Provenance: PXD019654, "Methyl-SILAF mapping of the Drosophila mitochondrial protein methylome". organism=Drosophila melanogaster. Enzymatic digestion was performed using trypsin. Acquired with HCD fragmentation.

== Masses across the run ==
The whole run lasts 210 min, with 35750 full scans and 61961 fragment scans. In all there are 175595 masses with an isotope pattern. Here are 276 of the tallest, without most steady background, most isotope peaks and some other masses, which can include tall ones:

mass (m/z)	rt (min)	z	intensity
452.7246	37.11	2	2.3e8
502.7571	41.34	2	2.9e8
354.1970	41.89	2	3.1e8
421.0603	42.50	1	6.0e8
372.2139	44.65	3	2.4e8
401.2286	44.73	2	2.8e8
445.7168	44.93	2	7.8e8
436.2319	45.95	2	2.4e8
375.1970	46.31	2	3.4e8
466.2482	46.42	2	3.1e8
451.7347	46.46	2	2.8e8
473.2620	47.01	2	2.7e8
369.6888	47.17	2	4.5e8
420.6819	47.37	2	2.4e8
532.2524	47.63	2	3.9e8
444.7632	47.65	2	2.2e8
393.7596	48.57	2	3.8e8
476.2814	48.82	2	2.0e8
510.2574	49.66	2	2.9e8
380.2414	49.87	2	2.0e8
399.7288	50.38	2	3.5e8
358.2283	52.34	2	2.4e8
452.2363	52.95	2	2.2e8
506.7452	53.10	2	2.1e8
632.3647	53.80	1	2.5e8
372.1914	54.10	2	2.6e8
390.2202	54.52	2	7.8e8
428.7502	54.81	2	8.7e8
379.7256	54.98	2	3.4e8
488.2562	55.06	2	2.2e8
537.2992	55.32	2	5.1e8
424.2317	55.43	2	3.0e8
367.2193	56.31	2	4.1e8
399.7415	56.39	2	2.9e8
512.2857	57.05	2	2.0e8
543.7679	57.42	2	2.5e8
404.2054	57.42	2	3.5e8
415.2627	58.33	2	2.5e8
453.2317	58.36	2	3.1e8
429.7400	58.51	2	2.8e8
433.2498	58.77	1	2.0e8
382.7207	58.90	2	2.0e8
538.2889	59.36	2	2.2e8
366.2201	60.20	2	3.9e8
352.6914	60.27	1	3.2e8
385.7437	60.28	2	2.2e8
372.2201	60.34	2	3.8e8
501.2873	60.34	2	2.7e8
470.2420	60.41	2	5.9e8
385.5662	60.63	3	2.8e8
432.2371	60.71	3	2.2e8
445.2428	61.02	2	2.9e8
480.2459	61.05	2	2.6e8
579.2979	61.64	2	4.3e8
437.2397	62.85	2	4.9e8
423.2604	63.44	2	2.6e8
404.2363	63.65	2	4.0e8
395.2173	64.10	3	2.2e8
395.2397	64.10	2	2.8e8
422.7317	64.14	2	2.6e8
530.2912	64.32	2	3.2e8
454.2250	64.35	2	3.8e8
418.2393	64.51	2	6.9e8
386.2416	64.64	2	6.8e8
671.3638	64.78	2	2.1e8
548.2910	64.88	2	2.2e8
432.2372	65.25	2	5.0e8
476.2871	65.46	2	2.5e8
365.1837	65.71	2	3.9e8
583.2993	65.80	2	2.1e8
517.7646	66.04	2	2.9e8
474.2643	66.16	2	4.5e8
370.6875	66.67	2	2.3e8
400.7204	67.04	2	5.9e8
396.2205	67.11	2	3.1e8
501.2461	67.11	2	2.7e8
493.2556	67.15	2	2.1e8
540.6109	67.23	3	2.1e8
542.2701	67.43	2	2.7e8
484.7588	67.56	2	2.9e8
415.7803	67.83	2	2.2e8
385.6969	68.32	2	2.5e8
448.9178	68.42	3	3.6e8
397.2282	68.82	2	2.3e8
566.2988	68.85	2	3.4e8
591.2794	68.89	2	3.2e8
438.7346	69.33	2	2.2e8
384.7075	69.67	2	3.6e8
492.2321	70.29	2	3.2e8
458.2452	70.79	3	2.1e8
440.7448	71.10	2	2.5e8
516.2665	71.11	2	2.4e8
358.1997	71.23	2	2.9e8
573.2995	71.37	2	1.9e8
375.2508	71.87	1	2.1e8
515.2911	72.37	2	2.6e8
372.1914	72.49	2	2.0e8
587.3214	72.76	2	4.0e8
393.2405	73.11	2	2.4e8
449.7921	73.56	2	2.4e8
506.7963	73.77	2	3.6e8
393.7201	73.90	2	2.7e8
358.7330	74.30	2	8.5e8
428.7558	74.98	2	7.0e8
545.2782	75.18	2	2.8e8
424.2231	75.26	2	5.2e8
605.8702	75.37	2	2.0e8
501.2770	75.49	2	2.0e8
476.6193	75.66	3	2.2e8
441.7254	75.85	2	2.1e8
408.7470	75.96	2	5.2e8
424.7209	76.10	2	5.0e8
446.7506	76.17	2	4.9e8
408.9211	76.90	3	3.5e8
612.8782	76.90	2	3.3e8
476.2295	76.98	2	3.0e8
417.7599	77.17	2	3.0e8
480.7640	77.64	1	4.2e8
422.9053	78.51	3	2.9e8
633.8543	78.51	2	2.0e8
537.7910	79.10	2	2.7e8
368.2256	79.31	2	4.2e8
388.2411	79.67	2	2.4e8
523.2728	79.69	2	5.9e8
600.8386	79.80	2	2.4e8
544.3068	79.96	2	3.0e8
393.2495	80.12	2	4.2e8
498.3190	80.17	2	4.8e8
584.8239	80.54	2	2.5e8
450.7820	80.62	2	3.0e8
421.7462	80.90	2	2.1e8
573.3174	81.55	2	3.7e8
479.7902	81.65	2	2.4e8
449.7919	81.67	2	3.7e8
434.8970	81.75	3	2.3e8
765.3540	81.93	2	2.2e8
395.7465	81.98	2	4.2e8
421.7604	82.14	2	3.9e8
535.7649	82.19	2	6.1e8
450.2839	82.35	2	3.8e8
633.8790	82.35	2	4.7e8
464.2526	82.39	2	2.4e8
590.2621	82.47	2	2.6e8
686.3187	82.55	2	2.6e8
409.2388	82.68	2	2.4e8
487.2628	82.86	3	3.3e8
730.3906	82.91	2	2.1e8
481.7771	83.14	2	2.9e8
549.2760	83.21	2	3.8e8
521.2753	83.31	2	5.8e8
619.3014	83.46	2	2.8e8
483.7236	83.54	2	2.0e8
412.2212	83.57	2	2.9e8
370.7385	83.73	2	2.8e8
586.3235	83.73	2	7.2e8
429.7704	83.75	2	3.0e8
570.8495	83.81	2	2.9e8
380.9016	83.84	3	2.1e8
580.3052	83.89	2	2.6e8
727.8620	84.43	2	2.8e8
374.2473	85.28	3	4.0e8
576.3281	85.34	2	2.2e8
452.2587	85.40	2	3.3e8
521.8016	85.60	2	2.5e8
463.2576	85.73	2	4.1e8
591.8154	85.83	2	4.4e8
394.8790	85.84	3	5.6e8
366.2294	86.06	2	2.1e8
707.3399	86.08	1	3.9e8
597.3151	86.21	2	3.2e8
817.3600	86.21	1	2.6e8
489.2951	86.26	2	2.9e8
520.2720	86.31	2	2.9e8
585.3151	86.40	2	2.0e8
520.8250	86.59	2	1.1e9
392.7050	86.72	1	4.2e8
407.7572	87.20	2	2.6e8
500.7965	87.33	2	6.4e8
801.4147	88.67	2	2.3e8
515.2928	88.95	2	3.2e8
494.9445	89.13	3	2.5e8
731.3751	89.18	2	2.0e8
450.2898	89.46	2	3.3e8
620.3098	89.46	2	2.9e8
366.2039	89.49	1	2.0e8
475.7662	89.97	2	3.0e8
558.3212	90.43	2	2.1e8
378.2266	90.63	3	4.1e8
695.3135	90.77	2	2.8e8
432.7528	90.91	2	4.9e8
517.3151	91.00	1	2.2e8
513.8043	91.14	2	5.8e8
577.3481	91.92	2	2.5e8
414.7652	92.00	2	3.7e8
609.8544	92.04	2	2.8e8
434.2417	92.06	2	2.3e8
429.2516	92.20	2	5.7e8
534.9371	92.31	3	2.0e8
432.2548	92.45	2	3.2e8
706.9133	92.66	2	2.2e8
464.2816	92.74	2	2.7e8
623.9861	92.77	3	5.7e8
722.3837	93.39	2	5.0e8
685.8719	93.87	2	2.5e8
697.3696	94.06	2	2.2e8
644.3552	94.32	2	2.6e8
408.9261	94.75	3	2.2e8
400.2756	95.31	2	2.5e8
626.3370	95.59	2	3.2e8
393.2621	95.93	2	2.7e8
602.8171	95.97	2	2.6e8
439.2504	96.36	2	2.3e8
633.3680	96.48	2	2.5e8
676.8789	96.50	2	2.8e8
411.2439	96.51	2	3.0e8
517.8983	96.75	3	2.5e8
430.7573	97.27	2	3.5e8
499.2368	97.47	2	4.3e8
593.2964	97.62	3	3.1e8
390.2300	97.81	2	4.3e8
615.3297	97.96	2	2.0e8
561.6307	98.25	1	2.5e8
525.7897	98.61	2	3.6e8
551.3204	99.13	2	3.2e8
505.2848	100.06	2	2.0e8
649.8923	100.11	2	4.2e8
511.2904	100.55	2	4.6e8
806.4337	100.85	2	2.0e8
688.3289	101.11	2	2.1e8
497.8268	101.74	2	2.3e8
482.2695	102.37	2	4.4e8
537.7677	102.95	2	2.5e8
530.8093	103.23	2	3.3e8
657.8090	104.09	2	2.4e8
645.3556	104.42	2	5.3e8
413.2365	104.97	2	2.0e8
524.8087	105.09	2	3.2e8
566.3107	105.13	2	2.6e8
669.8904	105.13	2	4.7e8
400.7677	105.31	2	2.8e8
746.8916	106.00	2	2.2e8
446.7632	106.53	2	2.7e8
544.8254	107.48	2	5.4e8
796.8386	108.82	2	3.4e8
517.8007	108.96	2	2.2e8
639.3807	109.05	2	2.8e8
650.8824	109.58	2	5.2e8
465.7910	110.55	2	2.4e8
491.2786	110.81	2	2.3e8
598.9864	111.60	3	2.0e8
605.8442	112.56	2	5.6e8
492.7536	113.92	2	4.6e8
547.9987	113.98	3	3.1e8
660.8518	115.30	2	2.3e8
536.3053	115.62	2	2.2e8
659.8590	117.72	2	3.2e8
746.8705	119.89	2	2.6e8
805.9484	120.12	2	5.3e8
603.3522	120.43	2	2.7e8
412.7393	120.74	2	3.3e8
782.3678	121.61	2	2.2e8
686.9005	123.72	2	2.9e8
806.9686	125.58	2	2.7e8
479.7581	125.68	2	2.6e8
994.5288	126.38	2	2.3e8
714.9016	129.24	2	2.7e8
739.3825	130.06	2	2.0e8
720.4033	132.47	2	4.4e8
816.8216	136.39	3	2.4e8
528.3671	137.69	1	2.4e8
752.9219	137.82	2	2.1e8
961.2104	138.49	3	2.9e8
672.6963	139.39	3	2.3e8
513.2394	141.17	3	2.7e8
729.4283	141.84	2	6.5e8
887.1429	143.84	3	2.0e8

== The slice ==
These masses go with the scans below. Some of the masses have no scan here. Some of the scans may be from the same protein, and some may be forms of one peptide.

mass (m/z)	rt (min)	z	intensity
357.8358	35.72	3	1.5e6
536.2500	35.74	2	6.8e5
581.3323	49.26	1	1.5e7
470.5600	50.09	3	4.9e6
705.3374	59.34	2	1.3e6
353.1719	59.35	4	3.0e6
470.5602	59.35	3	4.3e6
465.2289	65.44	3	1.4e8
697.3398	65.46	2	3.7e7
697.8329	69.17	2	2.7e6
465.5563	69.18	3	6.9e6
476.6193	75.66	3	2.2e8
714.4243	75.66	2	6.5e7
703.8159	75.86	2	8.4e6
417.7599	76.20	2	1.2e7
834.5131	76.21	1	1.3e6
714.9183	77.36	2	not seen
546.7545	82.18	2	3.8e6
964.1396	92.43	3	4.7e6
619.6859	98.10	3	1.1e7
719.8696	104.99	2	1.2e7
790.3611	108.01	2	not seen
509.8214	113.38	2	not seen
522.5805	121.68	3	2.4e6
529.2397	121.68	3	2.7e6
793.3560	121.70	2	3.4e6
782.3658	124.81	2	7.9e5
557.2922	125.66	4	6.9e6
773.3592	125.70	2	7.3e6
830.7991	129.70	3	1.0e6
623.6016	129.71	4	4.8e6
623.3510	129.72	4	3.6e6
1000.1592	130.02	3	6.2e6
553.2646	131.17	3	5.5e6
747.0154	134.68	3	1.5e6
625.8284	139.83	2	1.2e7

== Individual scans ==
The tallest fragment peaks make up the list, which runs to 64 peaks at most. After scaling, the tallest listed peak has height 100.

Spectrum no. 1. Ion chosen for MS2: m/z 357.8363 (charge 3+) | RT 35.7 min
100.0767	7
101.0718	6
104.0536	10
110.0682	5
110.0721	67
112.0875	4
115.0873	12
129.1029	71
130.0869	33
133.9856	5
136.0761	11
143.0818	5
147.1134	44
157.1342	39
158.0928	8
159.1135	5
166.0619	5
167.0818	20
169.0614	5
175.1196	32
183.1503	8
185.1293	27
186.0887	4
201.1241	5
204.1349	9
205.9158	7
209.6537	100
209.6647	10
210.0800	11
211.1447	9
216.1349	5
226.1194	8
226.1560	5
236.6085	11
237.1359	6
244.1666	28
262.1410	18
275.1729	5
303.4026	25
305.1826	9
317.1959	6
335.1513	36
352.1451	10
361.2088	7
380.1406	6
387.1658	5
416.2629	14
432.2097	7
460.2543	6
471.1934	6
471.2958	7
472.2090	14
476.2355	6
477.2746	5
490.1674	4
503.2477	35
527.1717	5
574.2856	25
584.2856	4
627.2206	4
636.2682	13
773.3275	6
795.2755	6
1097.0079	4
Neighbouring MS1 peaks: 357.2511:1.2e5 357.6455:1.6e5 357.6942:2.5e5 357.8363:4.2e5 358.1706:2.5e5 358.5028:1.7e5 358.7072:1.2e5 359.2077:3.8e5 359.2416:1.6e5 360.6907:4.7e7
Fragment ions: 147.1134 y1, 262.1410 y2, 361.2088 y3, 476.2355 y4, 636.2682 y5, 773.3275 y6, 387.1658 y6²⁺, 185.1293 b2, 129.1029 y1-H2O, 130.0869 y1-NH3, 471.1934 y8-NH3²⁺, 157.1342 a2, 527.1717 NHC(cam)D internal, 110.0721 immonium H
Putative IDs:
1. LANHC(cam)DVDK (very high, 99%)

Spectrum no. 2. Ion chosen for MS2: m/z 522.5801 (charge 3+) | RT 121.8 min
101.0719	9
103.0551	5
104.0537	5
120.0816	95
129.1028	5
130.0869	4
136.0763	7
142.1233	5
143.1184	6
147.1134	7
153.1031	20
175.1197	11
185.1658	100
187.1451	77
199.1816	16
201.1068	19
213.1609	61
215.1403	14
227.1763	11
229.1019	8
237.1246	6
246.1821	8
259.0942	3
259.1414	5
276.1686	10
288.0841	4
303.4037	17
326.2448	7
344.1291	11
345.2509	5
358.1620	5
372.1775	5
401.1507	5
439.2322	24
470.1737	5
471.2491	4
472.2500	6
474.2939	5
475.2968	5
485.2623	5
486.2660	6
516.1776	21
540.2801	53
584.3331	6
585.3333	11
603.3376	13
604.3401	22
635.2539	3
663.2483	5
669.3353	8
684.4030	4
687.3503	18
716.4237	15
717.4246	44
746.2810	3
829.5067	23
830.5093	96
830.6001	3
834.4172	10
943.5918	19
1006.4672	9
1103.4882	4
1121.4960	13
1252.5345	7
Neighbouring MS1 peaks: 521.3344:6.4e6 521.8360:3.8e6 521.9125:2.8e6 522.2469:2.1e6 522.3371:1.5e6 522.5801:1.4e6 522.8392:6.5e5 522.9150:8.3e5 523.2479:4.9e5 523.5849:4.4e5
Fragment ions: 175.1197 y1, 276.1686 y2, 439.2322 y3, 540.2801 y4, 687.3503 y5, 834.4172 y6, 1006.4672 y8, 1121.4960 y9, 1252.5345 y10, 215.1403 b2, 259.1414 y2-NH3, 669.3353 y5-H2O, 1103.4882 y9-H2O, 187.1451 a2, 288.0841 DGD internal, 344.1291 PMD internal, 401.1507 PMDG internal, 516.1776 PMDGD internal, 663.2483 PMDGDF internal, 104.0537 immonium M, 120.0816 immonium F, 136.0763 immonium Y
Putative IDs:
1. TIPMDGDFFTYTR picked at isotope +2 (very high, 99%)

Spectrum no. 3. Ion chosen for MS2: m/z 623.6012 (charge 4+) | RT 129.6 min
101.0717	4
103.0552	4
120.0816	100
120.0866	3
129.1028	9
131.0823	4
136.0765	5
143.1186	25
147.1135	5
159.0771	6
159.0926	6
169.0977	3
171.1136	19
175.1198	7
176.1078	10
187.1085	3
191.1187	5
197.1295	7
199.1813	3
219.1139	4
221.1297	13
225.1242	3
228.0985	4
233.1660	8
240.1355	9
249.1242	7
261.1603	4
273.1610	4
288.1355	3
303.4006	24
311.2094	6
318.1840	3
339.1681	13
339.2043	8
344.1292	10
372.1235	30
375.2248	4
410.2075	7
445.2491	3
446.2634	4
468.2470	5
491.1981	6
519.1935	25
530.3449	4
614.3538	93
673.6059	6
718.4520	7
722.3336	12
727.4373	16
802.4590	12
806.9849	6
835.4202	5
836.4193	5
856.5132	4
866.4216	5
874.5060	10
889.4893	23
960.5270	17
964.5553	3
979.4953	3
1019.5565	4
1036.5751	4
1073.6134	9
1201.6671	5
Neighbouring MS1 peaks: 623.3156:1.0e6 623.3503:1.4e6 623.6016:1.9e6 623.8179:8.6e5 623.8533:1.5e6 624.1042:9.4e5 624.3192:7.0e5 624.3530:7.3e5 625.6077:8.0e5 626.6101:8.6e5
Fragment ions: 175.1198 y1, 530.3449 y4, 802.4590 y7, 889.4893 y8, 445.2491 y8²⁺, 960.5270 y9, 1073.6134 y10, 1201.6671 y11, 806.9849 y15²⁺, 856.5132 y16²⁺, 964.5553 y18²⁺, 1036.5751 y20²⁺, 171.1136 b2, 318.1840 b3, 143.1186 a2, 131.0823 TG-CO internal, 159.0771 TG internal, 191.1187 AF-CO internal, 219.1139 AF internal, 221.1297 FT-CO internal, 249.1242 FT internal, 101.0717 immonium Q, 120.0816 immonium F
Putative IDs:
1. VAFTGSTDVGKLIQLASGNTNLKR picked at isotope +1 (very high, 99%)

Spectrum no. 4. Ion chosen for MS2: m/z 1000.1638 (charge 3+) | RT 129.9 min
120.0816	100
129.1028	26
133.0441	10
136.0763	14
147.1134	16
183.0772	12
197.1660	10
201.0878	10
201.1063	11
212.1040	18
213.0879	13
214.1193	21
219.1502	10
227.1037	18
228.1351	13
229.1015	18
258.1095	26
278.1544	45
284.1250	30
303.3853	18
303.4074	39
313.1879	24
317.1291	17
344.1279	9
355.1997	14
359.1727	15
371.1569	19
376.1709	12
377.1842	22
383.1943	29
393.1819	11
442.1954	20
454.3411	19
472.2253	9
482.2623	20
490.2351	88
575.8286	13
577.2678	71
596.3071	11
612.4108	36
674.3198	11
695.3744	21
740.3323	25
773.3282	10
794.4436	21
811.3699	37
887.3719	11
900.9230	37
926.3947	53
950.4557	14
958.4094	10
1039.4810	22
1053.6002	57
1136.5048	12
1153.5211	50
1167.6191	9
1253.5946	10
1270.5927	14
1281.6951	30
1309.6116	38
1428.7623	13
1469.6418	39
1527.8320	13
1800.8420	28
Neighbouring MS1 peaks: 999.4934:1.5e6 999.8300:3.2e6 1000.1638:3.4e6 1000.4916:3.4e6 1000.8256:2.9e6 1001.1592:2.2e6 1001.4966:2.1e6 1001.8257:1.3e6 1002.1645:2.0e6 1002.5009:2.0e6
Fragment ions: 147.1134 y1, 773.3282 y6, 887.3719 y7, 958.4094 y8, 1270.5927 y12, 1800.8420 y18, 900.9230 y18²⁺, 950.4557 y19²⁺, 201.0878 b2, 258.1095 b3, 129.1028 y1-H2O, 183.0772 b2-H2O, 1253.5946 b26-NH3²⁺, 120.0816 immonium F, 133.0441 immonium C(cam)
Putative IDs:
1. EAGFPEGVVNVVPGFGTAGAALANHC(cam)DVDK (high, 90%)

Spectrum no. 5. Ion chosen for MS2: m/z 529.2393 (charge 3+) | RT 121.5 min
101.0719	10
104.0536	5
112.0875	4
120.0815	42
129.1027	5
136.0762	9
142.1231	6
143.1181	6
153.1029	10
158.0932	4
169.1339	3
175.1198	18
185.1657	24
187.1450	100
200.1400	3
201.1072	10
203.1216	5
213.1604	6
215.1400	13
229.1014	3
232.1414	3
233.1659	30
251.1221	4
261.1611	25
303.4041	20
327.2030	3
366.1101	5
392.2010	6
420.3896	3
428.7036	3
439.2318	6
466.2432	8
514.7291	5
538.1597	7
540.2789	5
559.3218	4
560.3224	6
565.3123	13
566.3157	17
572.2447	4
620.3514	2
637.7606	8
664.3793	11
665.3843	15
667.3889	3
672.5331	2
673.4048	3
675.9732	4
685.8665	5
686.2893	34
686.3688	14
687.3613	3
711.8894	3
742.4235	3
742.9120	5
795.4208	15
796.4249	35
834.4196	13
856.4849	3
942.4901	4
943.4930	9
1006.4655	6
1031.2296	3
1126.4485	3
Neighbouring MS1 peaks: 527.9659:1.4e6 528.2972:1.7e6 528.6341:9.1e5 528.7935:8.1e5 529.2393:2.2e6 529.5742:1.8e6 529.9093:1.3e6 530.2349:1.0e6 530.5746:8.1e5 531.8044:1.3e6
Fragment ions: 175.1198 y1, 439.2318 y3, 540.2789 y4, 834.4196 y6, 1006.4655 y8, 572.2447 y9²⁺, 637.7606 y10²⁺, 686.2893 y11²⁺, 215.1400 b2, 158.0932 y1-NH3, 1126.4485 y9-NH3, 187.1450 a2, 201.1072 PM-CO internal, 229.1014 PM internal, 366.1101 PMD(na) internal, 538.1597 PMD(na)GD internal, 104.0536 immonium M, 112.0875 immonium R-NH3, 120.0815 immonium F, 136.0762 immonium Y
Putative IDs:
1. TIPMDGDFFTYTR with a sodium ion in place of a proton (+21.982 Da); the site is not settled (high, 90%)

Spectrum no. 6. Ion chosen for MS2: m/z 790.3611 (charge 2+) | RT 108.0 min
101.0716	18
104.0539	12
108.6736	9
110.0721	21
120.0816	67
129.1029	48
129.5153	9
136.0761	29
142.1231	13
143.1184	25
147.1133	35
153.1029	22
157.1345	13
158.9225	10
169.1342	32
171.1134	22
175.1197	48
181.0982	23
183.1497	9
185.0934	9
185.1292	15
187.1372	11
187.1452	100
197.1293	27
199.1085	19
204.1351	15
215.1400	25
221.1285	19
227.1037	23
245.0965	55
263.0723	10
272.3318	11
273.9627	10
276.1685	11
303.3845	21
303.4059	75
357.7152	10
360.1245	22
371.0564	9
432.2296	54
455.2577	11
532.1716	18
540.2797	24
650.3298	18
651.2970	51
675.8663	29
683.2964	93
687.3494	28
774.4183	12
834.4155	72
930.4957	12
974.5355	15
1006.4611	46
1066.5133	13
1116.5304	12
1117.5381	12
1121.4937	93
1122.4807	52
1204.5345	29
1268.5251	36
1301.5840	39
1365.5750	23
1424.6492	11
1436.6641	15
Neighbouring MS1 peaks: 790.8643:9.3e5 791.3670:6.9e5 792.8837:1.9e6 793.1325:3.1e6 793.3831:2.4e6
Compared with scan 5, this peptide measures about 5.99 Da lighter. Shared peaks include that scan's b2, y1, y4, y6 and y8. Moved by the same mass, divided by the ion's charge: that scan's y11²⁺ to 683.2964.
Fragment ions: 175.1197 y1, 276.1685 y2, 540.2797 y4, 687.3494 y5, 834.4155 y6, 1006.4611 y8, 1121.4937 y9, 1268.5251 y10, 1365.5750 y11, 683.2964 y11²⁺, 215.1400 b2, 1204.5345 y10-CH4SO, 1301.5840 y11-CH4SO, 651.2970 y11-CH4SO²⁺, 197.1293 b2-H2O, 187.1452 a2, 245.0965 PM(ox) internal, 263.0723 M(ox)D internal, 360.1245 PM(ox)D internal, 532.1716 PM(ox)DGD internal, 104.0539 immonium M, 120.0816 immonium F, 136.0761 immonium Y
Putative IDs:
1. TIPM(ox)DGDFFTYTR (very high, 99%)

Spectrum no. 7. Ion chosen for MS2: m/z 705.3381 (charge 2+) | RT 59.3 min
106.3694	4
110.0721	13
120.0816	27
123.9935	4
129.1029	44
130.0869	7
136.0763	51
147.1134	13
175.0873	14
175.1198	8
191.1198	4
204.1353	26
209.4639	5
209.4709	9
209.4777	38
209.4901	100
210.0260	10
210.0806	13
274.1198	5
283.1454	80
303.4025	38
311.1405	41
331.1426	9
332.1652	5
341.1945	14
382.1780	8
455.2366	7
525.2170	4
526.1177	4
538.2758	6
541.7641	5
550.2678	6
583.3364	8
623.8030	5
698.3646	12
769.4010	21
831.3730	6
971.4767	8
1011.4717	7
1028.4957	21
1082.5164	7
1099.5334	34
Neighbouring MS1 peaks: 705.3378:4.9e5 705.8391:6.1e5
Fragment ions: 147.1134 y1, 204.1353 y2, 341.1945 y3, 455.2366 y4, 583.3364 y5, 698.3646 y6, 769.4010 y7, 971.4767 y8, 1028.4957 y9, 1099.5334 y10, 550.2678 y10²⁺, 623.8030 y11²⁺, 311.1405 b2, 382.1780 b3, 129.1029 y1-H2O, 130.0869 y1-NH3, 1011.4717 y9-NH3, 1082.5164 y10-NH3, 541.7641 y10-NH3²⁺, 283.1454 a2, 274.1198 W(ox)A internal, 331.1426 AGW(ox) internal, 110.0721 immonium H, 120.0816 immonium F, 136.0763 immonium Y
Putative IDs:
1. YFAGW(ox)ADKNHGK (high, 90%)

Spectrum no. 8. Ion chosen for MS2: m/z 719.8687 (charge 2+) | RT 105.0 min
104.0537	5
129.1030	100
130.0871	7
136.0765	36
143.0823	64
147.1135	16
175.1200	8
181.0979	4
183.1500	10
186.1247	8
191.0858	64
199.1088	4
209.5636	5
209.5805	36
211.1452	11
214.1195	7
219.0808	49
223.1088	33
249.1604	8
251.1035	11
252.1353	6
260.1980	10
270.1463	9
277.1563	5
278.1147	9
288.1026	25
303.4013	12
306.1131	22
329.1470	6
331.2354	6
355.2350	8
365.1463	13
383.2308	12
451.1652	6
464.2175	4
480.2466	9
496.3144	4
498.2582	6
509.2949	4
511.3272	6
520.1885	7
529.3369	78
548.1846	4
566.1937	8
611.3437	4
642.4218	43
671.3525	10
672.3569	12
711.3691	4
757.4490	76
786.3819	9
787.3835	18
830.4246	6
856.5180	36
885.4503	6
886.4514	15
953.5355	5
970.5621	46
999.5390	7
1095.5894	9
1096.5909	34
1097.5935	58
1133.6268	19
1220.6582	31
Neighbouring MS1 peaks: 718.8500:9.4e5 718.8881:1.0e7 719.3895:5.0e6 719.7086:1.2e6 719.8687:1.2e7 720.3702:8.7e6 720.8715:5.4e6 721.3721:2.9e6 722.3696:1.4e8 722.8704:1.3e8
Fragment ions: 147.1135 y1, 260.1980 y2, 331.2354 y3, 529.3369 y5, 642.4218 y6, 757.4490 y7, 856.5180 y8, 970.5621 y9, 1133.6268 y10, 1220.6582 y11, 219.0808 b2, 306.1131 b3, 129.1030 y1-H2O, 130.0871 y1-NH3, 511.3272 y5-H2O, 953.5355 y9-NH3, 288.1026 b3-H2O, 451.1652 b4-H2O, 566.1937 b5-NH3, 191.0858 a2, 278.1147 a3, 181.0979 PT-H2O internal, 183.1500 LP-CO internal, 186.1247 NV-CO internal, 199.1088 PT internal, 211.1452 LP internal, 214.1195 NV internal, 223.1088 SY-CO internal, 251.1035 SY internal, 252.1353 PTA-H2O internal, 270.1463 PTA internal, 329.1470 NVD internal, 365.1463 SYN internal, 383.2308 LPTA internal, 464.2175 SYNV internal, 104.0537 immonium M, 136.0765 immonium Y
Putative IDs:
1. SMSYNVDLPTAIK (very high, 99%)

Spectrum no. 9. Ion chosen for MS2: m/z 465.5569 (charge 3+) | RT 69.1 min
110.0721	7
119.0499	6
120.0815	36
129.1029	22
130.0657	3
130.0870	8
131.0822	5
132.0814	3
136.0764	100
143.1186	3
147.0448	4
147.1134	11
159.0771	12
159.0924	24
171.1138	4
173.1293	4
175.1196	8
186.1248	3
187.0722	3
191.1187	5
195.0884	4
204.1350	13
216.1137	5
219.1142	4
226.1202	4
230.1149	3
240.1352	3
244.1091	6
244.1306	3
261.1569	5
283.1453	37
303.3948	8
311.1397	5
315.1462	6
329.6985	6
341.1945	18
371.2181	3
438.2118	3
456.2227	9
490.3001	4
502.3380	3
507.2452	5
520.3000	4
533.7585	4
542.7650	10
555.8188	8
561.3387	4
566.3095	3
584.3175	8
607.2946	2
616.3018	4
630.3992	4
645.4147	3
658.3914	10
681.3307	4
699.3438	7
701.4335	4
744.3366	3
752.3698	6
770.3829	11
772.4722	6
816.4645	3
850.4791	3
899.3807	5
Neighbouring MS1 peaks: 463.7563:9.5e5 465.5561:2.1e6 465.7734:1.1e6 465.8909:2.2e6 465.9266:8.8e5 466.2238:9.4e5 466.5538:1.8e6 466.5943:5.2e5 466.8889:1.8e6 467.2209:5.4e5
Against scan 7, the neutral mass is about 15.01 Da lighter. Recurring here: that scan's b2, y1, y2 and y3. Shifted by that mass, divided by the ion's charge: scan 7's y10²⁺ to 542.7650, y11²⁺ to 616.3018.
Fragment ions: 147.1134 y1, 204.1350 y2, 341.1945 y3, 456.2227 y4, 584.3175 y5, 699.3438 y6, 770.3829 y7, 507.2452 y9²⁺, 542.7650 y10²⁺, 616.3018 y11²⁺, 311.1397 b2, 129.1029 y1-H2O, 130.0870 y1-NH3, 186.1248 y2-H2O, 438.2118 y4-H2O, 681.3307 y6-H2O, 752.3698 y7-H2O, 533.7585 y10-H2O²⁺, 607.2946 y11-H2O²⁺, 283.1453 a2, 159.0771 AD-CO internal, 187.0722 AD internal, 191.1187 FA-CO internal, 195.0884 HG internal, 216.1137 GW-CO internal, 219.1142 FA internal, 244.1091 GW internal, 244.1306 DK internal, 315.1462 AGW internal, 110.0721 immonium H, 120.0815 immonium F, 136.0764 immonium Y, 159.0924 immonium W
Putative IDs:
1. YFAGWADKN(deam)HGK (very high, 99%)

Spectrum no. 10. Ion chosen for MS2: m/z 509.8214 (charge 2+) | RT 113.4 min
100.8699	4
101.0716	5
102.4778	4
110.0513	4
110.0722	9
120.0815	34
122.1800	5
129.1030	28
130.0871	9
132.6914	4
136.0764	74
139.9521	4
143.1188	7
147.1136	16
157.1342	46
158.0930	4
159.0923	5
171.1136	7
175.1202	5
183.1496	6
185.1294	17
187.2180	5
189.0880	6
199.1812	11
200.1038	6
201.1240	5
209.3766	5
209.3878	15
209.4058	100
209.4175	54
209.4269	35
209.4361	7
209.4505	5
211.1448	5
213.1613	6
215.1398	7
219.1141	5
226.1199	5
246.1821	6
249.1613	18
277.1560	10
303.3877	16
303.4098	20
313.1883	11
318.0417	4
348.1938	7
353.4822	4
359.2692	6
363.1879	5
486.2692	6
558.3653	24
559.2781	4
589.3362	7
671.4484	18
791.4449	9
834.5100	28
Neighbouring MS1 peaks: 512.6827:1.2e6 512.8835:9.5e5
Fragment ions: 147.1136 y1, 246.1821 y2, 359.2692 y3, 558.3653 y5, 671.4484 y6, 834.5100 y7, 185.1294 b2, 348.1938 b3, 129.1030 y1-H2O, 130.0871 y1-NH3, 157.1342 a2, 313.1883 IAQ internal, 101.0716 immonium Q, 136.0764 immonium Y
Putative IDs:
1. ALYIAQLVK (very high, 99%)

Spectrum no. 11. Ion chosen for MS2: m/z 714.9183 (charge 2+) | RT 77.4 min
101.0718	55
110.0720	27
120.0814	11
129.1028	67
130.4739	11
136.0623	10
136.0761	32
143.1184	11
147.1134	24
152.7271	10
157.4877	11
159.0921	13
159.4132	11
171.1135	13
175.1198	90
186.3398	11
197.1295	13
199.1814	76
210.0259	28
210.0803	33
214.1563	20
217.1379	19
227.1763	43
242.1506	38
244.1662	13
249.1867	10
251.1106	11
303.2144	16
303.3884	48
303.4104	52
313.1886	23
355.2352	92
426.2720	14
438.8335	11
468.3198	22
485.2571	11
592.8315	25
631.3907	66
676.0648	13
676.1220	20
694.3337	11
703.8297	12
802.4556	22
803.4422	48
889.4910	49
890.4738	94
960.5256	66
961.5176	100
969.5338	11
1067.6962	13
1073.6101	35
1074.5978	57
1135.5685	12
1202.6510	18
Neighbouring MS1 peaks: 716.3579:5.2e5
Fragment ions: 175.1198 y1, 303.2144 y2, 631.3907 y5, 803.4422 y7, 890.4738 y8, 961.5176 y9, 1074.5978 y10, 1202.6510 y11, 227.1763 b2, 355.2352 b3, 468.3198 b4, 199.1814 a2, 214.1563 IQ-CO internal, 242.1506 IQ internal, 313.1886 QLA internal, 426.2720 IQLA internal, 101.0718 immonium Q
Putative IDs:
1. LIQLASGN(deam)TNLKR (high, 95%)

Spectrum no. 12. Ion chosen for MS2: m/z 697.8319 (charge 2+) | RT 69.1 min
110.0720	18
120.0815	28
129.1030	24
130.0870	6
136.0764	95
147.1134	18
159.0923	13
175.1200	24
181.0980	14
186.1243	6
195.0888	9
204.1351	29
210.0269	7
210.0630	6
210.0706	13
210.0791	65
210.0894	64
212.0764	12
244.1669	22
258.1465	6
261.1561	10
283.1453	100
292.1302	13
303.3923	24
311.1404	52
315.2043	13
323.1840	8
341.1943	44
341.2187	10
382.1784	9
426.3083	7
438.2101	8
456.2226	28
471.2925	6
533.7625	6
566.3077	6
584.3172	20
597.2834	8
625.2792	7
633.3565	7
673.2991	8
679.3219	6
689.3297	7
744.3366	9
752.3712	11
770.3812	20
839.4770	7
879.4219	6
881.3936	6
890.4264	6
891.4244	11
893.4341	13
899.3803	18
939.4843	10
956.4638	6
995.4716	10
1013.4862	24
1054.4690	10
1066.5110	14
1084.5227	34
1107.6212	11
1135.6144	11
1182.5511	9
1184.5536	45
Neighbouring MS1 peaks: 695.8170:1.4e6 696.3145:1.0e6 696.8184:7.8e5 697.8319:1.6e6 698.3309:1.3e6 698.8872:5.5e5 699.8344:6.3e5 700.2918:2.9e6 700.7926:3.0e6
The same neutral mass as scan 9, in a different charge state and at about the same time. The peaks in common include scan 9's b2, y1, y2, y3, y4, y5 and y7.
Fragment ions: 147.1134 y1, 204.1351 y2, 341.1943 y3, 456.2226 y4, 584.3172 y5, 770.3812 y7, 956.4638 y8, 1013.4862 y9, 1084.5227 y10, 311.1404 b2, 382.1784 b3, 625.2792 b5, 1054.4690 b9, 129.1030 y1-H2O, 130.0870 y1-NH3, 186.1243 y2-H2O, 323.1840 y3-H2O, 438.2101 y4-H2O, 752.3712 y7-H2O, 995.4716 y9-H2O, 1066.5110 y10-H2O, 533.7625 y10-H2O²⁺, 283.1453 a2, 597.2834 a5, 195.0888 HG internal, 110.0720 immonium H, 120.0815 immonium F, 136.0764 immonium Y, 159.0923 immonium W
Putative IDs:
1. YFAGWADKN(deam)HGK (very high, 99%)

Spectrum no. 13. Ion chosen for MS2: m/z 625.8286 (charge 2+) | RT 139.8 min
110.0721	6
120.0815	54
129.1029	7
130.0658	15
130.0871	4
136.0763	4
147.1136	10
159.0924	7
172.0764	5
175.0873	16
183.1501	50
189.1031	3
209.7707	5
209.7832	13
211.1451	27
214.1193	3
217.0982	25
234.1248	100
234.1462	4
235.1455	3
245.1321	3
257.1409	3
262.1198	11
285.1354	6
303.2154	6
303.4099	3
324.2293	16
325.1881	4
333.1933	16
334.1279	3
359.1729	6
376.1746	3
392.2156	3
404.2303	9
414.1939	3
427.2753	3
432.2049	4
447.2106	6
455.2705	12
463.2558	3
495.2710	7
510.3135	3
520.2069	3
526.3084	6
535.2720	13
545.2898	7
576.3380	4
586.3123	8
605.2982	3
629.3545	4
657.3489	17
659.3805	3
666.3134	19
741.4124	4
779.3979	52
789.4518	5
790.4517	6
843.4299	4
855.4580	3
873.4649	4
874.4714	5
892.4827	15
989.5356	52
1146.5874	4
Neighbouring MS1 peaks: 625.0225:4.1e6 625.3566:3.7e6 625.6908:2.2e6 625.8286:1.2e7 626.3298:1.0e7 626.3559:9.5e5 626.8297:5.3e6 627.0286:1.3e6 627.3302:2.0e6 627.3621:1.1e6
Fragment ions: 147.1136 y1, 333.1933 y2, 404.2303 y3, 535.2720 y4, 666.3134 y5, 779.3979 y6, 892.4827 y7, 989.5356 y8, 495.2710 y8²⁺, 262.1198 b2, 359.1729 b3, 129.1029 y1-H2O, 130.0871 y1-NH3, 234.1248 a2, 183.1501 PI-CO internal, 211.1451 PI internal, 245.1321 LM internal, 324.2293 PIL internal, 334.1279 MMA internal, 376.1746 LMM internal, 447.2106 LMMA internal, 455.2705 PILM internal, 520.2069 MMAW internal, 586.3123 PILMM internal, 657.3489 PILMMA internal, 120.0815 immonium F, 159.0924 immonium W
Putative IDs:
1. NFPILMMAWK (very high, 99%)

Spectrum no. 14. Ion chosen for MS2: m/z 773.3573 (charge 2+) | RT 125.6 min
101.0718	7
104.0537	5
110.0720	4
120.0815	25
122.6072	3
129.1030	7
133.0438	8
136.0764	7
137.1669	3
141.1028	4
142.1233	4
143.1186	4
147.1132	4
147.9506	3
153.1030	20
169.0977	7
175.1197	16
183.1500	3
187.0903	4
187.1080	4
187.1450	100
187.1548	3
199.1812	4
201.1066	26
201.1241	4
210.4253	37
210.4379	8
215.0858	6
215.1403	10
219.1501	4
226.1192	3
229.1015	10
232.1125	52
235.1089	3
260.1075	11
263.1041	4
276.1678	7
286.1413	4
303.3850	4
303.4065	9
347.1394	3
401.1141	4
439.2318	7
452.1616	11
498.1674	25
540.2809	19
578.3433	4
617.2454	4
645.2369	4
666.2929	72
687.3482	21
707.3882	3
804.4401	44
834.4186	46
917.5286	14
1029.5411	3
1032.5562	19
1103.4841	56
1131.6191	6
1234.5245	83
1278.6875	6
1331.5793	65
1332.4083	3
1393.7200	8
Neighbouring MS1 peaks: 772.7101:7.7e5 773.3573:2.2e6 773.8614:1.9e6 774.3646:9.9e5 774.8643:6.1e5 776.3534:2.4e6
Compared with scan 6, this peptide measures about 34.01 Da lighter. The peaks in common include that scan's b2, y1, y2, y4, y5 and y6. Shifted by that mass, divided by the ion's charge: that scan's y10 to 1234.5245, y11 to 1331.5793, y11²⁺ to 666.2929.
Fragment ions: 175.1197 y1, 276.1678 y2, 439.2318 y3, 540.2809 y4, 687.3482 y5, 834.4186 y6, 1103.4841 y9, 1234.5245 y10, 1331.5793 y11, 666.2929 y11²⁺, 215.1403 b2, 187.1450 a2, 201.1066 PM-CO internal, 229.1015 PM internal, 401.1141 MDGD(-h2o) internal, 498.1674 PMDGD(-h2o) internal, 645.2369 PMDGD(-h2o)F internal, 104.0537 immonium M, 120.0815 immonium F, 136.0764 immonium Y
Putative IDs:
1. TIPMDGD(-h2o)FFTYTR (low, 50%)
2. TIPMD(-h2o)GDFFTYTR (low, 40%)

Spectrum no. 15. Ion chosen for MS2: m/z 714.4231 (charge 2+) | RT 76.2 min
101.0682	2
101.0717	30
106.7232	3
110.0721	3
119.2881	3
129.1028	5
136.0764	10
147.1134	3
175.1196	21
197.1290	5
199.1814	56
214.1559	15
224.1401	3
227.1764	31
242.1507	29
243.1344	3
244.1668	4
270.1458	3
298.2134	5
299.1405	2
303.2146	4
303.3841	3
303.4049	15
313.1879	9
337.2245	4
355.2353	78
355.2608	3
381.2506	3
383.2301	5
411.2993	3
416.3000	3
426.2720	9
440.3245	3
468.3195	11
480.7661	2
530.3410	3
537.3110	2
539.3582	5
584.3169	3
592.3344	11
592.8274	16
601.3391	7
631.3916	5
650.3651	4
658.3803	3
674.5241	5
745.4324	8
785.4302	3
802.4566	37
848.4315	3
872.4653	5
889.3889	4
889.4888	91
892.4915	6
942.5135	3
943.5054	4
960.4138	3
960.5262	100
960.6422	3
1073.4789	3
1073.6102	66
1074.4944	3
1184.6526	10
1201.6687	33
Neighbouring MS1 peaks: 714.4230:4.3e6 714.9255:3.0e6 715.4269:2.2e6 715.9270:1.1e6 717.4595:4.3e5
Against scan 11, this peptide measures about 0.99 Da lighter. Recurring here: that scan's b2, b3, b4, y1, y2 and y5. Shifted by that mass: scan 11's y7 to 802.4566, y8 to 889.4888, y9 to 960.5262, y10 to 1073.6102, y11 to 1201.6687.
Fragment ions: 175.1196 y1, 303.2146 y2, 416.3000 y3, 530.3410 y4, 631.3916 y5, 745.4324 y6, 802.4566 y7, 889.4888 y8, 960.5262 y9, 480.7661 y9²⁺, 1073.6102 y10, 537.3110 y10²⁺, 1201.6687 y11, 601.3391 y11²⁺, 227.1764 b2, 355.2353 b3, 468.3195 b4, 539.3582 b5, 785.4302 y7-NH3, 872.4653 y8-NH3, 942.5135 y9-H2O, 943.5054 y9-NH3, 1184.6526 y11-NH3, 592.3344 y11-H2O²⁺, 592.8274 y11-NH3²⁺, 337.2245 b3-H2O, 199.1814 a2, 440.3245 a4, 214.1559 IQ-CO internal, 242.1507 IQ internal, 313.1879 QLA internal, 426.2720 IQLA internal, 101.0717 immonium Q
Putative IDs:
1. LIQLASGNTNLKR (very high, 99%)

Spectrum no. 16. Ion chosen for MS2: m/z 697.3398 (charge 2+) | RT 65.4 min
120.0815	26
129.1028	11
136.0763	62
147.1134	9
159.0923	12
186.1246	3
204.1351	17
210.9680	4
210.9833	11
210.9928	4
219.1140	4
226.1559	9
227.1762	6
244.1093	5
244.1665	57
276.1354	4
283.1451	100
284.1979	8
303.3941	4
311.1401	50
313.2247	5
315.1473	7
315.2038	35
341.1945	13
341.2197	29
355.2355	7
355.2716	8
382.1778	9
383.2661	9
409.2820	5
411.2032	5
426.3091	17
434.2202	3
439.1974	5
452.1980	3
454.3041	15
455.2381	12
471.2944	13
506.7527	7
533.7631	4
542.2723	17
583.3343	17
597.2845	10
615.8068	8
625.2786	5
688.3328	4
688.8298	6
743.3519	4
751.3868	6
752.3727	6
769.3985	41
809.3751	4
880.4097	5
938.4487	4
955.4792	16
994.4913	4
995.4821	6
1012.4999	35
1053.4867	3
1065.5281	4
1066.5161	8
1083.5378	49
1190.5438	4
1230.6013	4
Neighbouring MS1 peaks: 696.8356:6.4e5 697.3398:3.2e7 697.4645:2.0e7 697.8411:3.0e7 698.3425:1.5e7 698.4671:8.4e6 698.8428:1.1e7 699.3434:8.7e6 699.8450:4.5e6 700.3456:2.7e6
Compared with scan 9, the neutral mass is about 0.98 Da lighter. The peaks in common include scan 9's b2, y1, y2 and y3. Moved by the same mass, divided by the ion's charge: scan 9's y4 to 455.2381, y5 to 583.3343, y7 to 769.3985, y9²⁺ to 506.7527, y10²⁺ to 542.2723.
Fragment ions: 147.1134 y1, 204.1351 y2, 341.1945 y3, 455.2381 y4, 583.3343 y5, 769.3985 y7, 955.4792 y8, 1012.4999 y9, 506.7527 y9²⁺, 1083.5378 y10, 542.2723 y10²⁺, 1230.6013 y11, 615.8068 y11²⁺, 311.1401 b2, 382.1778 b3, 439.1974 b4, 625.2786 b5, 1053.4867 b9, 1190.5438 b10, 129.1028 y1-H2O, 186.1246 y2-H2O, 751.3868 y7-H2O, 752.3727 y7-NH3, 938.4487 y8-NH3, 994.4913 y9-H2O, 995.4821 y9-NH3, 1065.5281 y10-H2O, 1066.5161 y10-NH3, 533.7631 y10-NH3²⁺, 283.1451 a2, 411.2032 a4, 597.2845 a5, 688.3328 prec-H2O²⁺, 688.8298 prec-NH3²⁺, 219.1140 FA internal, 244.1093 GW internal, 276.1354 FAG internal, 315.1473 AGW internal, 120.0815 immonium F, 136.0763 immonium Y, 159.0923 immonium W
Putative IDs:
1. YFAGWADKNHGK (very high, 99%)

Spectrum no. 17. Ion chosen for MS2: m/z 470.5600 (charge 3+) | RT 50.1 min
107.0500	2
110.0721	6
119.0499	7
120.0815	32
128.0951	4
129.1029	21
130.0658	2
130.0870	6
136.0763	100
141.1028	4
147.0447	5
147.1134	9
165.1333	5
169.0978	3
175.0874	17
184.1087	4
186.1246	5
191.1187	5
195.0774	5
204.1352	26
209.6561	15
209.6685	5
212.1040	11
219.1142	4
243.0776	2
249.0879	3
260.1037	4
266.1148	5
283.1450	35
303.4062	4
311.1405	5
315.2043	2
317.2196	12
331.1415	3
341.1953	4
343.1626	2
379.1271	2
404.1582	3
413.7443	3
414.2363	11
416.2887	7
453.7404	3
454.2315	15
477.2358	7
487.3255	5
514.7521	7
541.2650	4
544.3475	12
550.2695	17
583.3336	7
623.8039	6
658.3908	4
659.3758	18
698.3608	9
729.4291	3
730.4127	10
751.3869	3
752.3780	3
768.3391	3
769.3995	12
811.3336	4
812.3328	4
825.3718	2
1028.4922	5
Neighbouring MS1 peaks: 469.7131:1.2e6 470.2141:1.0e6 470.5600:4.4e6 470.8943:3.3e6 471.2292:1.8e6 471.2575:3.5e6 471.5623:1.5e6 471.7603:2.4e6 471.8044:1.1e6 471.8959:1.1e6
Same neutral mass as scan 7, in a different charge state, but 9 min earlier. The peaks in common include that scan's y2, y3, y5, y6, y7, y9, y10²⁺ and y11²⁺.
Fragment ions: 147.1134 y1, 204.1352 y2, 341.1953 y3, 583.3336 y5, 698.3608 y6, 769.3995 y7, 1028.4922 y9, 514.7521 y9²⁺, 550.2695 y10²⁺, 623.8039 y11²⁺, 311.1405 b2, 129.1029 y1-H2O, 130.0870 y1-NH3, 186.1246 y2-H2O, 751.3869 y7-H2O, 752.3780 y7-NH3, 477.2358 y8-H2O²⁺, 541.2650 y10-H2O²⁺, 283.1450 a2, 191.1187 FA-CO internal, 219.1142 FA internal, 260.1037 GW(ox) internal, 331.1415 AGW(ox) internal, 110.0721 immonium H, 120.0815 immonium F, 136.0763 immonium Y
Putative IDs:
1. YFAGW(ox)ADKNHGK (moderate, 75%)

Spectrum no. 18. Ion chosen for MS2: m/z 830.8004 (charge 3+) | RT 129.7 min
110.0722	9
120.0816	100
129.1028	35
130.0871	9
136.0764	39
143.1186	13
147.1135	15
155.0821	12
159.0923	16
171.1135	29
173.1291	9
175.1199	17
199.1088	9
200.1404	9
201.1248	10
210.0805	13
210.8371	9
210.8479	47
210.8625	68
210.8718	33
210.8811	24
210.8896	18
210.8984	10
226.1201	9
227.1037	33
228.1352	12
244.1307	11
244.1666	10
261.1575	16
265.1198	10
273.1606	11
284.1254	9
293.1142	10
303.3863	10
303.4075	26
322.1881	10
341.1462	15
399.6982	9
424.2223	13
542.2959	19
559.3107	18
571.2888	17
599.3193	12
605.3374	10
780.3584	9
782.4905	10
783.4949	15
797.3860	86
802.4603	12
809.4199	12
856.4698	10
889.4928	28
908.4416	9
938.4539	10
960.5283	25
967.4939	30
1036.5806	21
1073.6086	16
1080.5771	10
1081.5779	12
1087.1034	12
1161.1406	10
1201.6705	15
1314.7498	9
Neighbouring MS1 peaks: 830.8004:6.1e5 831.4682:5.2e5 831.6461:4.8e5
Relative to scan 15, this peptide measures about 1062.55 Da heavier. The peaks in common include scan 15's y1, y7, y8, y9, y10 and y11.
Fragment ions: 175.1199 y1, 802.4603 y7, 889.4928 y8, 960.5283 y9, 1073.6086 y10, 1201.6705 y11, 1314.7498 y12, 1036.5806 y20²⁺, 1087.1034 y21²⁺, 171.1135 b2, 200.1404 y3-NH3²⁺, 143.1186 a2, 120.0816 immonium F
Putative IDs:
1. VAFTGSTDVGKLIQLASGNTNLKR (high, 90%)

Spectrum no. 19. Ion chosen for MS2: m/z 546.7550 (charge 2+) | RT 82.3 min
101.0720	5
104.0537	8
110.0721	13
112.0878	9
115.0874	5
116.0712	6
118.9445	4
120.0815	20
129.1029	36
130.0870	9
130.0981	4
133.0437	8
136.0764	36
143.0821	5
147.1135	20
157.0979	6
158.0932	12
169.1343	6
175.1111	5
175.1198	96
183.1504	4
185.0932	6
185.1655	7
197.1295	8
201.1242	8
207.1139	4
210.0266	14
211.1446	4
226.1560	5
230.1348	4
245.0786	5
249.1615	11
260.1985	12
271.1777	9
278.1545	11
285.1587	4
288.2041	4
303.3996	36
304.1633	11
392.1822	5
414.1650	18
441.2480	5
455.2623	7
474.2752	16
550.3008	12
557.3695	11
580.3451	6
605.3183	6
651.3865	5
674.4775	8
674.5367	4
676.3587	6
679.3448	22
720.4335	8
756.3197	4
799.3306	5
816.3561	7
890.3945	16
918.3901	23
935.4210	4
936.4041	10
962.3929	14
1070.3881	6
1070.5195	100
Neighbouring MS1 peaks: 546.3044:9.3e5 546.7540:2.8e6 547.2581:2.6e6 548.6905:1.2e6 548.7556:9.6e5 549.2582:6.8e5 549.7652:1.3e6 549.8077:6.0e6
Fragment ions: 175.1198 y1, 304.1633 y2, 550.3008 y4, 679.3448 y5, 816.3561 y6, 414.1650 b3, 918.3901 b7, 158.0932 y1-NH3, 799.3306 y6-NH3, 962.3929 y7-NH3, 249.1615 a2, 890.3945 a7, 112.0878 immonium R-NH3, 120.0815 immonium F, 136.0764 immonium Y
Putative IDs:
1. IYDEFVER with a sodium ion in place of a proton (+21.982 Da); the site is not settled (high, 90%)

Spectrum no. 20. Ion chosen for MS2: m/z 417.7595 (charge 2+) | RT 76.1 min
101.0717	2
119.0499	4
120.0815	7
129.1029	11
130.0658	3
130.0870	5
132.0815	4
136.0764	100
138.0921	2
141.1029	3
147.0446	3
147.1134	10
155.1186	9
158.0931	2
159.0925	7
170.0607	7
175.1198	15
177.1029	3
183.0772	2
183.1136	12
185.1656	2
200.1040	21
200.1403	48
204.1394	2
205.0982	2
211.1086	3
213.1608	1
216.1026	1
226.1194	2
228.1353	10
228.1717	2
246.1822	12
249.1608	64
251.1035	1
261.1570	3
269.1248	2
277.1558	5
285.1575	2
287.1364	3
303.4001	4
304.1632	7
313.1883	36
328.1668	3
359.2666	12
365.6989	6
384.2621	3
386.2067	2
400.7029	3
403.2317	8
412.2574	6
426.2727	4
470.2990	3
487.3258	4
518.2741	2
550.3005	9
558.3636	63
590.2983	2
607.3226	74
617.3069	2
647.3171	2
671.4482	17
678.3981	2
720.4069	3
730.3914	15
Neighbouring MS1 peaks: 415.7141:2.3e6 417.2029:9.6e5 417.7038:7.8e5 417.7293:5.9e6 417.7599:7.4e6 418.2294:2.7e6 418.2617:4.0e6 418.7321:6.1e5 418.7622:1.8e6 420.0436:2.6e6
Against scan 10, this peptide measures about 184.12 Da lighter. Recurring here: scan 10's y1, y2, y3, y5 and y6.
Fragment ions: 147.1134 y1, 246.1822 y2, 359.2666 y3, 487.3258 y4, 558.3636 y5, 671.4482 y6, 277.1558 b2, 129.1029 y1-H2O, 130.0870 y1-NH3, 228.1717 y2-H2O, 470.2990 y4-NH3, 249.1608 a2, 185.1656 LV-CO internal, 200.1040 AQ internal, 213.1608 LV internal, 313.1883 IAQ internal, 412.2574 AQLV internal, 426.2727 IAQL internal, 101.0717 immonium Q, 136.0764 immonium Y
Putative IDs:
1. YIAQLVK (very high, 99%)

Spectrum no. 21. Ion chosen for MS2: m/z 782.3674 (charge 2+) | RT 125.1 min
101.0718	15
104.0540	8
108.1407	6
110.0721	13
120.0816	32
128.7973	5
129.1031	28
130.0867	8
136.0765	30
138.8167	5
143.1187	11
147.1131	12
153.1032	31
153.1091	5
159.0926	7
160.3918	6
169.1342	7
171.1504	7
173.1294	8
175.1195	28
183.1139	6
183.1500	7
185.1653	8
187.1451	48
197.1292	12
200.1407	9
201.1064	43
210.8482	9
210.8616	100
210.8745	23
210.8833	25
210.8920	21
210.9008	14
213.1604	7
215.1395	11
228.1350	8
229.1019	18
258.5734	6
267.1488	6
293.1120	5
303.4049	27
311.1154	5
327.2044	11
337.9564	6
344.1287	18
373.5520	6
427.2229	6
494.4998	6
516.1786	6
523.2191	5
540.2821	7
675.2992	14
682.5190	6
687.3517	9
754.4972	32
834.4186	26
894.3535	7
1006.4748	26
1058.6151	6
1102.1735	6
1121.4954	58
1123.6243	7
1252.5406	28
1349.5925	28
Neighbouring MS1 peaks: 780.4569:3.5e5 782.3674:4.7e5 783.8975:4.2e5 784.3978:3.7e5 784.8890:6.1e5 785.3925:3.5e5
Compared with scan 6, the neutral mass is about 15.99 Da lighter. The peaks in common include scan 6's b2, y1, y4, y5, y6, y8 and y9. Moved by the same mass, divided by the ion's charge: that scan's y10 to 1252.5406, y11 to 1349.5925, y11²⁺ to 675.2992.
Fragment ions: 175.1195 y1, 540.2821 y4, 687.3517 y5, 834.4186 y6, 1006.4748 y8, 1121.4954 y9, 1252.5406 y10, 1349.5925 y11, 675.2992 y11²⁺, 215.1395 b2, 197.1292 b2-H2O, 187.1451 a2, 344.1287 PMD internal, 516.1786 PMDGD internal, 104.0540 immonium M, 120.0816 immonium F, 136.0765 immonium Y
Putative IDs:
1. TIPMDGDFFTYTR (very high, 99%)

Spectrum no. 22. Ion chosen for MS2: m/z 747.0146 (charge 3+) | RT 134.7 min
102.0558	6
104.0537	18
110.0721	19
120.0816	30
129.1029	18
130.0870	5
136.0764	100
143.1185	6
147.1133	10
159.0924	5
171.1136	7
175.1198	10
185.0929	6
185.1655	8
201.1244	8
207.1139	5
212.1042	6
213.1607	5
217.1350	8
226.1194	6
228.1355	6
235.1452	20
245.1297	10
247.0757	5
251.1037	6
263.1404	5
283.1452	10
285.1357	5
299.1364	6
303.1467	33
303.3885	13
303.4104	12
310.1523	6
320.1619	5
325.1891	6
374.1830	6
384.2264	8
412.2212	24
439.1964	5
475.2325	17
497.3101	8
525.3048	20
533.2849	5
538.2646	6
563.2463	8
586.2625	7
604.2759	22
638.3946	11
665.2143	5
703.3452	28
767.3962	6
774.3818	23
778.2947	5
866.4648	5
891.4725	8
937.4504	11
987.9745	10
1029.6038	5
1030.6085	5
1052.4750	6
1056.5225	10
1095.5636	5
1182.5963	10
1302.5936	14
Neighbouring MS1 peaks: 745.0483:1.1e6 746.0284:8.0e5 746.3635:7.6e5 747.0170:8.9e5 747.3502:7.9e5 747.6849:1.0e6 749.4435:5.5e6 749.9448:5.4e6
Fragment ions: 303.1467 y2, 374.1830 y3, 475.2325 y4, 604.2759 y5, 703.3452 y6, 774.3818 y7, 937.4504 y8, 1052.4750 y9, 185.0929 b2, 299.1364 b3, 412.2212 b4, 525.3048 b5, 638.3946 b6, 1056.5225 b10, 1302.5936 b12, 285.1357 y2-H2O, 586.2625 y5-H2O, 384.2264 a4, 497.3101 a5, 143.1185 AV-CO internal, 171.1136 AV internal, 201.1244 LS internal, 212.1042 PN internal, 228.1355 NI internal, 247.0757 DM internal, 310.1523 TAH internal, 325.1891 PNI internal, 439.1964 ETAH internal, 102.0558 immonium E, 104.0537 immonium M, 110.0721 immonium H, 120.0816 immonium F, 136.0764 immonium Y
Putative IDs:
1. SPNIILSDTDMDYAVETAHF (very high, 99%)

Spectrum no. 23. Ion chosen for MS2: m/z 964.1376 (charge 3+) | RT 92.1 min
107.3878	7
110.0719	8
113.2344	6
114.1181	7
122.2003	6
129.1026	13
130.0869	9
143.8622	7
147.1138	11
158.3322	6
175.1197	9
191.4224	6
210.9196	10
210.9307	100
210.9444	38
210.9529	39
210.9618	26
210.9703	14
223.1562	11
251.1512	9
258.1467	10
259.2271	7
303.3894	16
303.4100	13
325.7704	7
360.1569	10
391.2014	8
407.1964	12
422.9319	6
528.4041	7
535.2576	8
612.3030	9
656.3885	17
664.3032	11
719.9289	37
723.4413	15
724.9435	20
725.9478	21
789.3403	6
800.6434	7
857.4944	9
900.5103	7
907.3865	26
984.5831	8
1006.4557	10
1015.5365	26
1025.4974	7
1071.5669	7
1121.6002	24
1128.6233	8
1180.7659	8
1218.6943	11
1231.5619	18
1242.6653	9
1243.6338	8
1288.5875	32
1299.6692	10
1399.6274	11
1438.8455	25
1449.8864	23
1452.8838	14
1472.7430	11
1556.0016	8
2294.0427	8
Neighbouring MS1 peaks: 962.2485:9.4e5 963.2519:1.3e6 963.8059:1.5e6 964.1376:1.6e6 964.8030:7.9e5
Fragment ions: 147.1138 y1, 407.1964 y3, 535.2576 y4, 664.3032 y5, 907.3865 y7, 1006.4557 y8, 1231.5619 y10, 1288.5875 y11, 656.3885 b6, 900.5103 b8, 1015.5365 b9, 1128.6233 b10, 1242.6653 b11, 1472.7430 b13, 129.1026 y1-H2O, 130.0869 y1-NH3, 258.1467 y2-H2O, 1399.6274 y12-NH3, 360.1569 PFD internal
Putative IDs:
1. KRTVGNPFDLNTEQGPQVNEEQMEK picked at isotope +2 (high, 95%)

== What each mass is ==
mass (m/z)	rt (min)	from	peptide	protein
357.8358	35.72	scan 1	LANHC(cam)DVDK	aldehyde dehydrogenase (NAD(+)) (Q4QPQ0)
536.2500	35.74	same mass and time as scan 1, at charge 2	LANHC(cam)DVDK	aldehyde dehydrogenase (NAD(+)) (Q4QPQ0)
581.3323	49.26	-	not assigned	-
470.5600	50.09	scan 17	YFAGW(ox)ADKNHGK (uncertain)	aldehyde dehydrogenase (NAD(+)) (Q4QPQ0), if the peptide is right
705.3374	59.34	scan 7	YFAGW(ox)ADKNHGK	aldehyde dehydrogenase (NAD(+)) (Q4QPQ0)
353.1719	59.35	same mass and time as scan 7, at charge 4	YFAGW(ox)ADKNHGK	aldehyde dehydrogenase (NAD(+)) (Q4QPQ0)
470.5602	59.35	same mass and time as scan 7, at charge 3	YFAGW(ox)ADKNHGK	aldehyde dehydrogenase (NAD(+)) (Q4QPQ0)
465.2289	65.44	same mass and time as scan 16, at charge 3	YFAGWADKNHGK	aldehyde dehydrogenase (NAD(+)) (Q4QPQ0)
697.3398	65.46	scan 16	YFAGWADKNHGK	aldehyde dehydrogenase (NAD(+)) (Q4QPQ0)
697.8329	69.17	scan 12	YFAGWADKN(deam)HGK	aldehyde dehydrogenase (NAD(+)) (Q4QPQ0)
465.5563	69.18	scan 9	YFAGWADKN(deam)HGK	aldehyde dehydrogenase (NAD(+)) (Q4QPQ0)
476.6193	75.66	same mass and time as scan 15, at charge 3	LIQLASGNTNLKR	aldehyde dehydrogenase (NAD(+)) (Q4QPQ0)
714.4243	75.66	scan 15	LIQLASGNTNLKR	aldehyde dehydrogenase (NAD(+)) (Q4QPQ0)
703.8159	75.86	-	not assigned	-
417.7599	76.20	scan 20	YIAQLVK	aldehyde dehydrogenase (NAD(+)) (Q4QPQ0)
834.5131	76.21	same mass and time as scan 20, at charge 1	YIAQLVK	aldehyde dehydrogenase (NAD(+)) (Q4QPQ0)
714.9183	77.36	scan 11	LIQLASGN(deam)TNLKR	aldehyde dehydrogenase (NAD(+)) (Q4QPQ0)
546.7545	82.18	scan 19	IYDEFVER + a sodium ion in place of a proton (+21.982 Da) (site open)	aldehyde dehydrogenase (NAD(+)) (Q4QPQ0)
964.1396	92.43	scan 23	KRTVGNPFDLNTEQGPQVNEEQMEK picked at isotope +2	aldehyde dehydrogenase (NAD(+)) (Q4QPQ0)
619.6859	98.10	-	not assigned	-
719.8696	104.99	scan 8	SMSYNVDLPTAIK	aldehyde dehydrogenase (NAD(+)) (Q4QPQ0)
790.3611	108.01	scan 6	TIPM(ox)DGDFFTYTR	aldehyde dehydrogenase (NAD(+)) (Q4QPQ0)
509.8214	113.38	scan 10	ALYIAQLVK	aldehyde dehydrogenase (NAD(+)) (Q4QPQ0)
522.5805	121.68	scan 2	TIPMDGDFFTYTR picked at isotope +2	aldehyde dehydrogenase (NAD(+)) (Q4QPQ0)
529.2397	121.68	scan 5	TIPMDGDFFTYTR with a sodium ion in place of a proton (+21.982 Da); the site is not settled	aldehyde dehydrogenase (NAD(+)) (Q4QPQ0)
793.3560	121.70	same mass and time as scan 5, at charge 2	TIPMDGDFFTYTR plus a sodium ion in place of a proton (+21.982 Da), site not determined	aldehyde dehydrogenase (NAD(+)) (Q4QPQ0)
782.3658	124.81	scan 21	TIPMDGDFFTYTR	aldehyde dehydrogenase (NAD(+)) (Q4QPQ0)
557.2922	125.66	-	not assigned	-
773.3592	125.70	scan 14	TIPMDGD(-h2o)FFTYTR (site uncertain)	aldehyde dehydrogenase (NAD(+)) (Q4QPQ0)
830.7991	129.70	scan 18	VAFTGSTDVGKLIQLASGNTNLKR	aldehyde dehydrogenase (NAD(+)) (Q4QPQ0)
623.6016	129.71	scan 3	VAFTGSTDVGKLIQLASGNTNLKR picked at isotope +1	aldehyde dehydrogenase (NAD(+)) (Q4QPQ0)
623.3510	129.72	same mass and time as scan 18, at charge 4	VAFTGSTDVGKLIQLASGNTNLKR	aldehyde dehydrogenase (NAD(+)) (Q4QPQ0)
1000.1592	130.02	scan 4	EAGFPEGVVNVVPGFGTAGAALANHC(cam)DVDK	aldehyde dehydrogenase (NAD(+)) (Q4QPQ0)
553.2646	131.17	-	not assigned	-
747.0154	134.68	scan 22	SPNIILSDTDMDYAVETAHF	aldehyde dehydrogenase (NAD(+)) (Q4QPQ0)
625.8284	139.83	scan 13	NFPILMMAWK	aldehyde dehydrogenase (NAD(+)) (Q4QPQ0)

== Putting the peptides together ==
- Scans 1, 2, 3, 4, 5, 6, 7, 8, 9, 10, 11, 12, 13, 14, 15, 16, 18, 19, 20, 21, 22 and 23: 13 peptides of aldehyde dehydrogenase (NAD(+)) (Q4QPQ0). These scans cover residues 178-190, 194-218, 232-241, 264-326, 335-354, 376-383 and 390-414 of its 563 residues. Scan 17 may belong here too.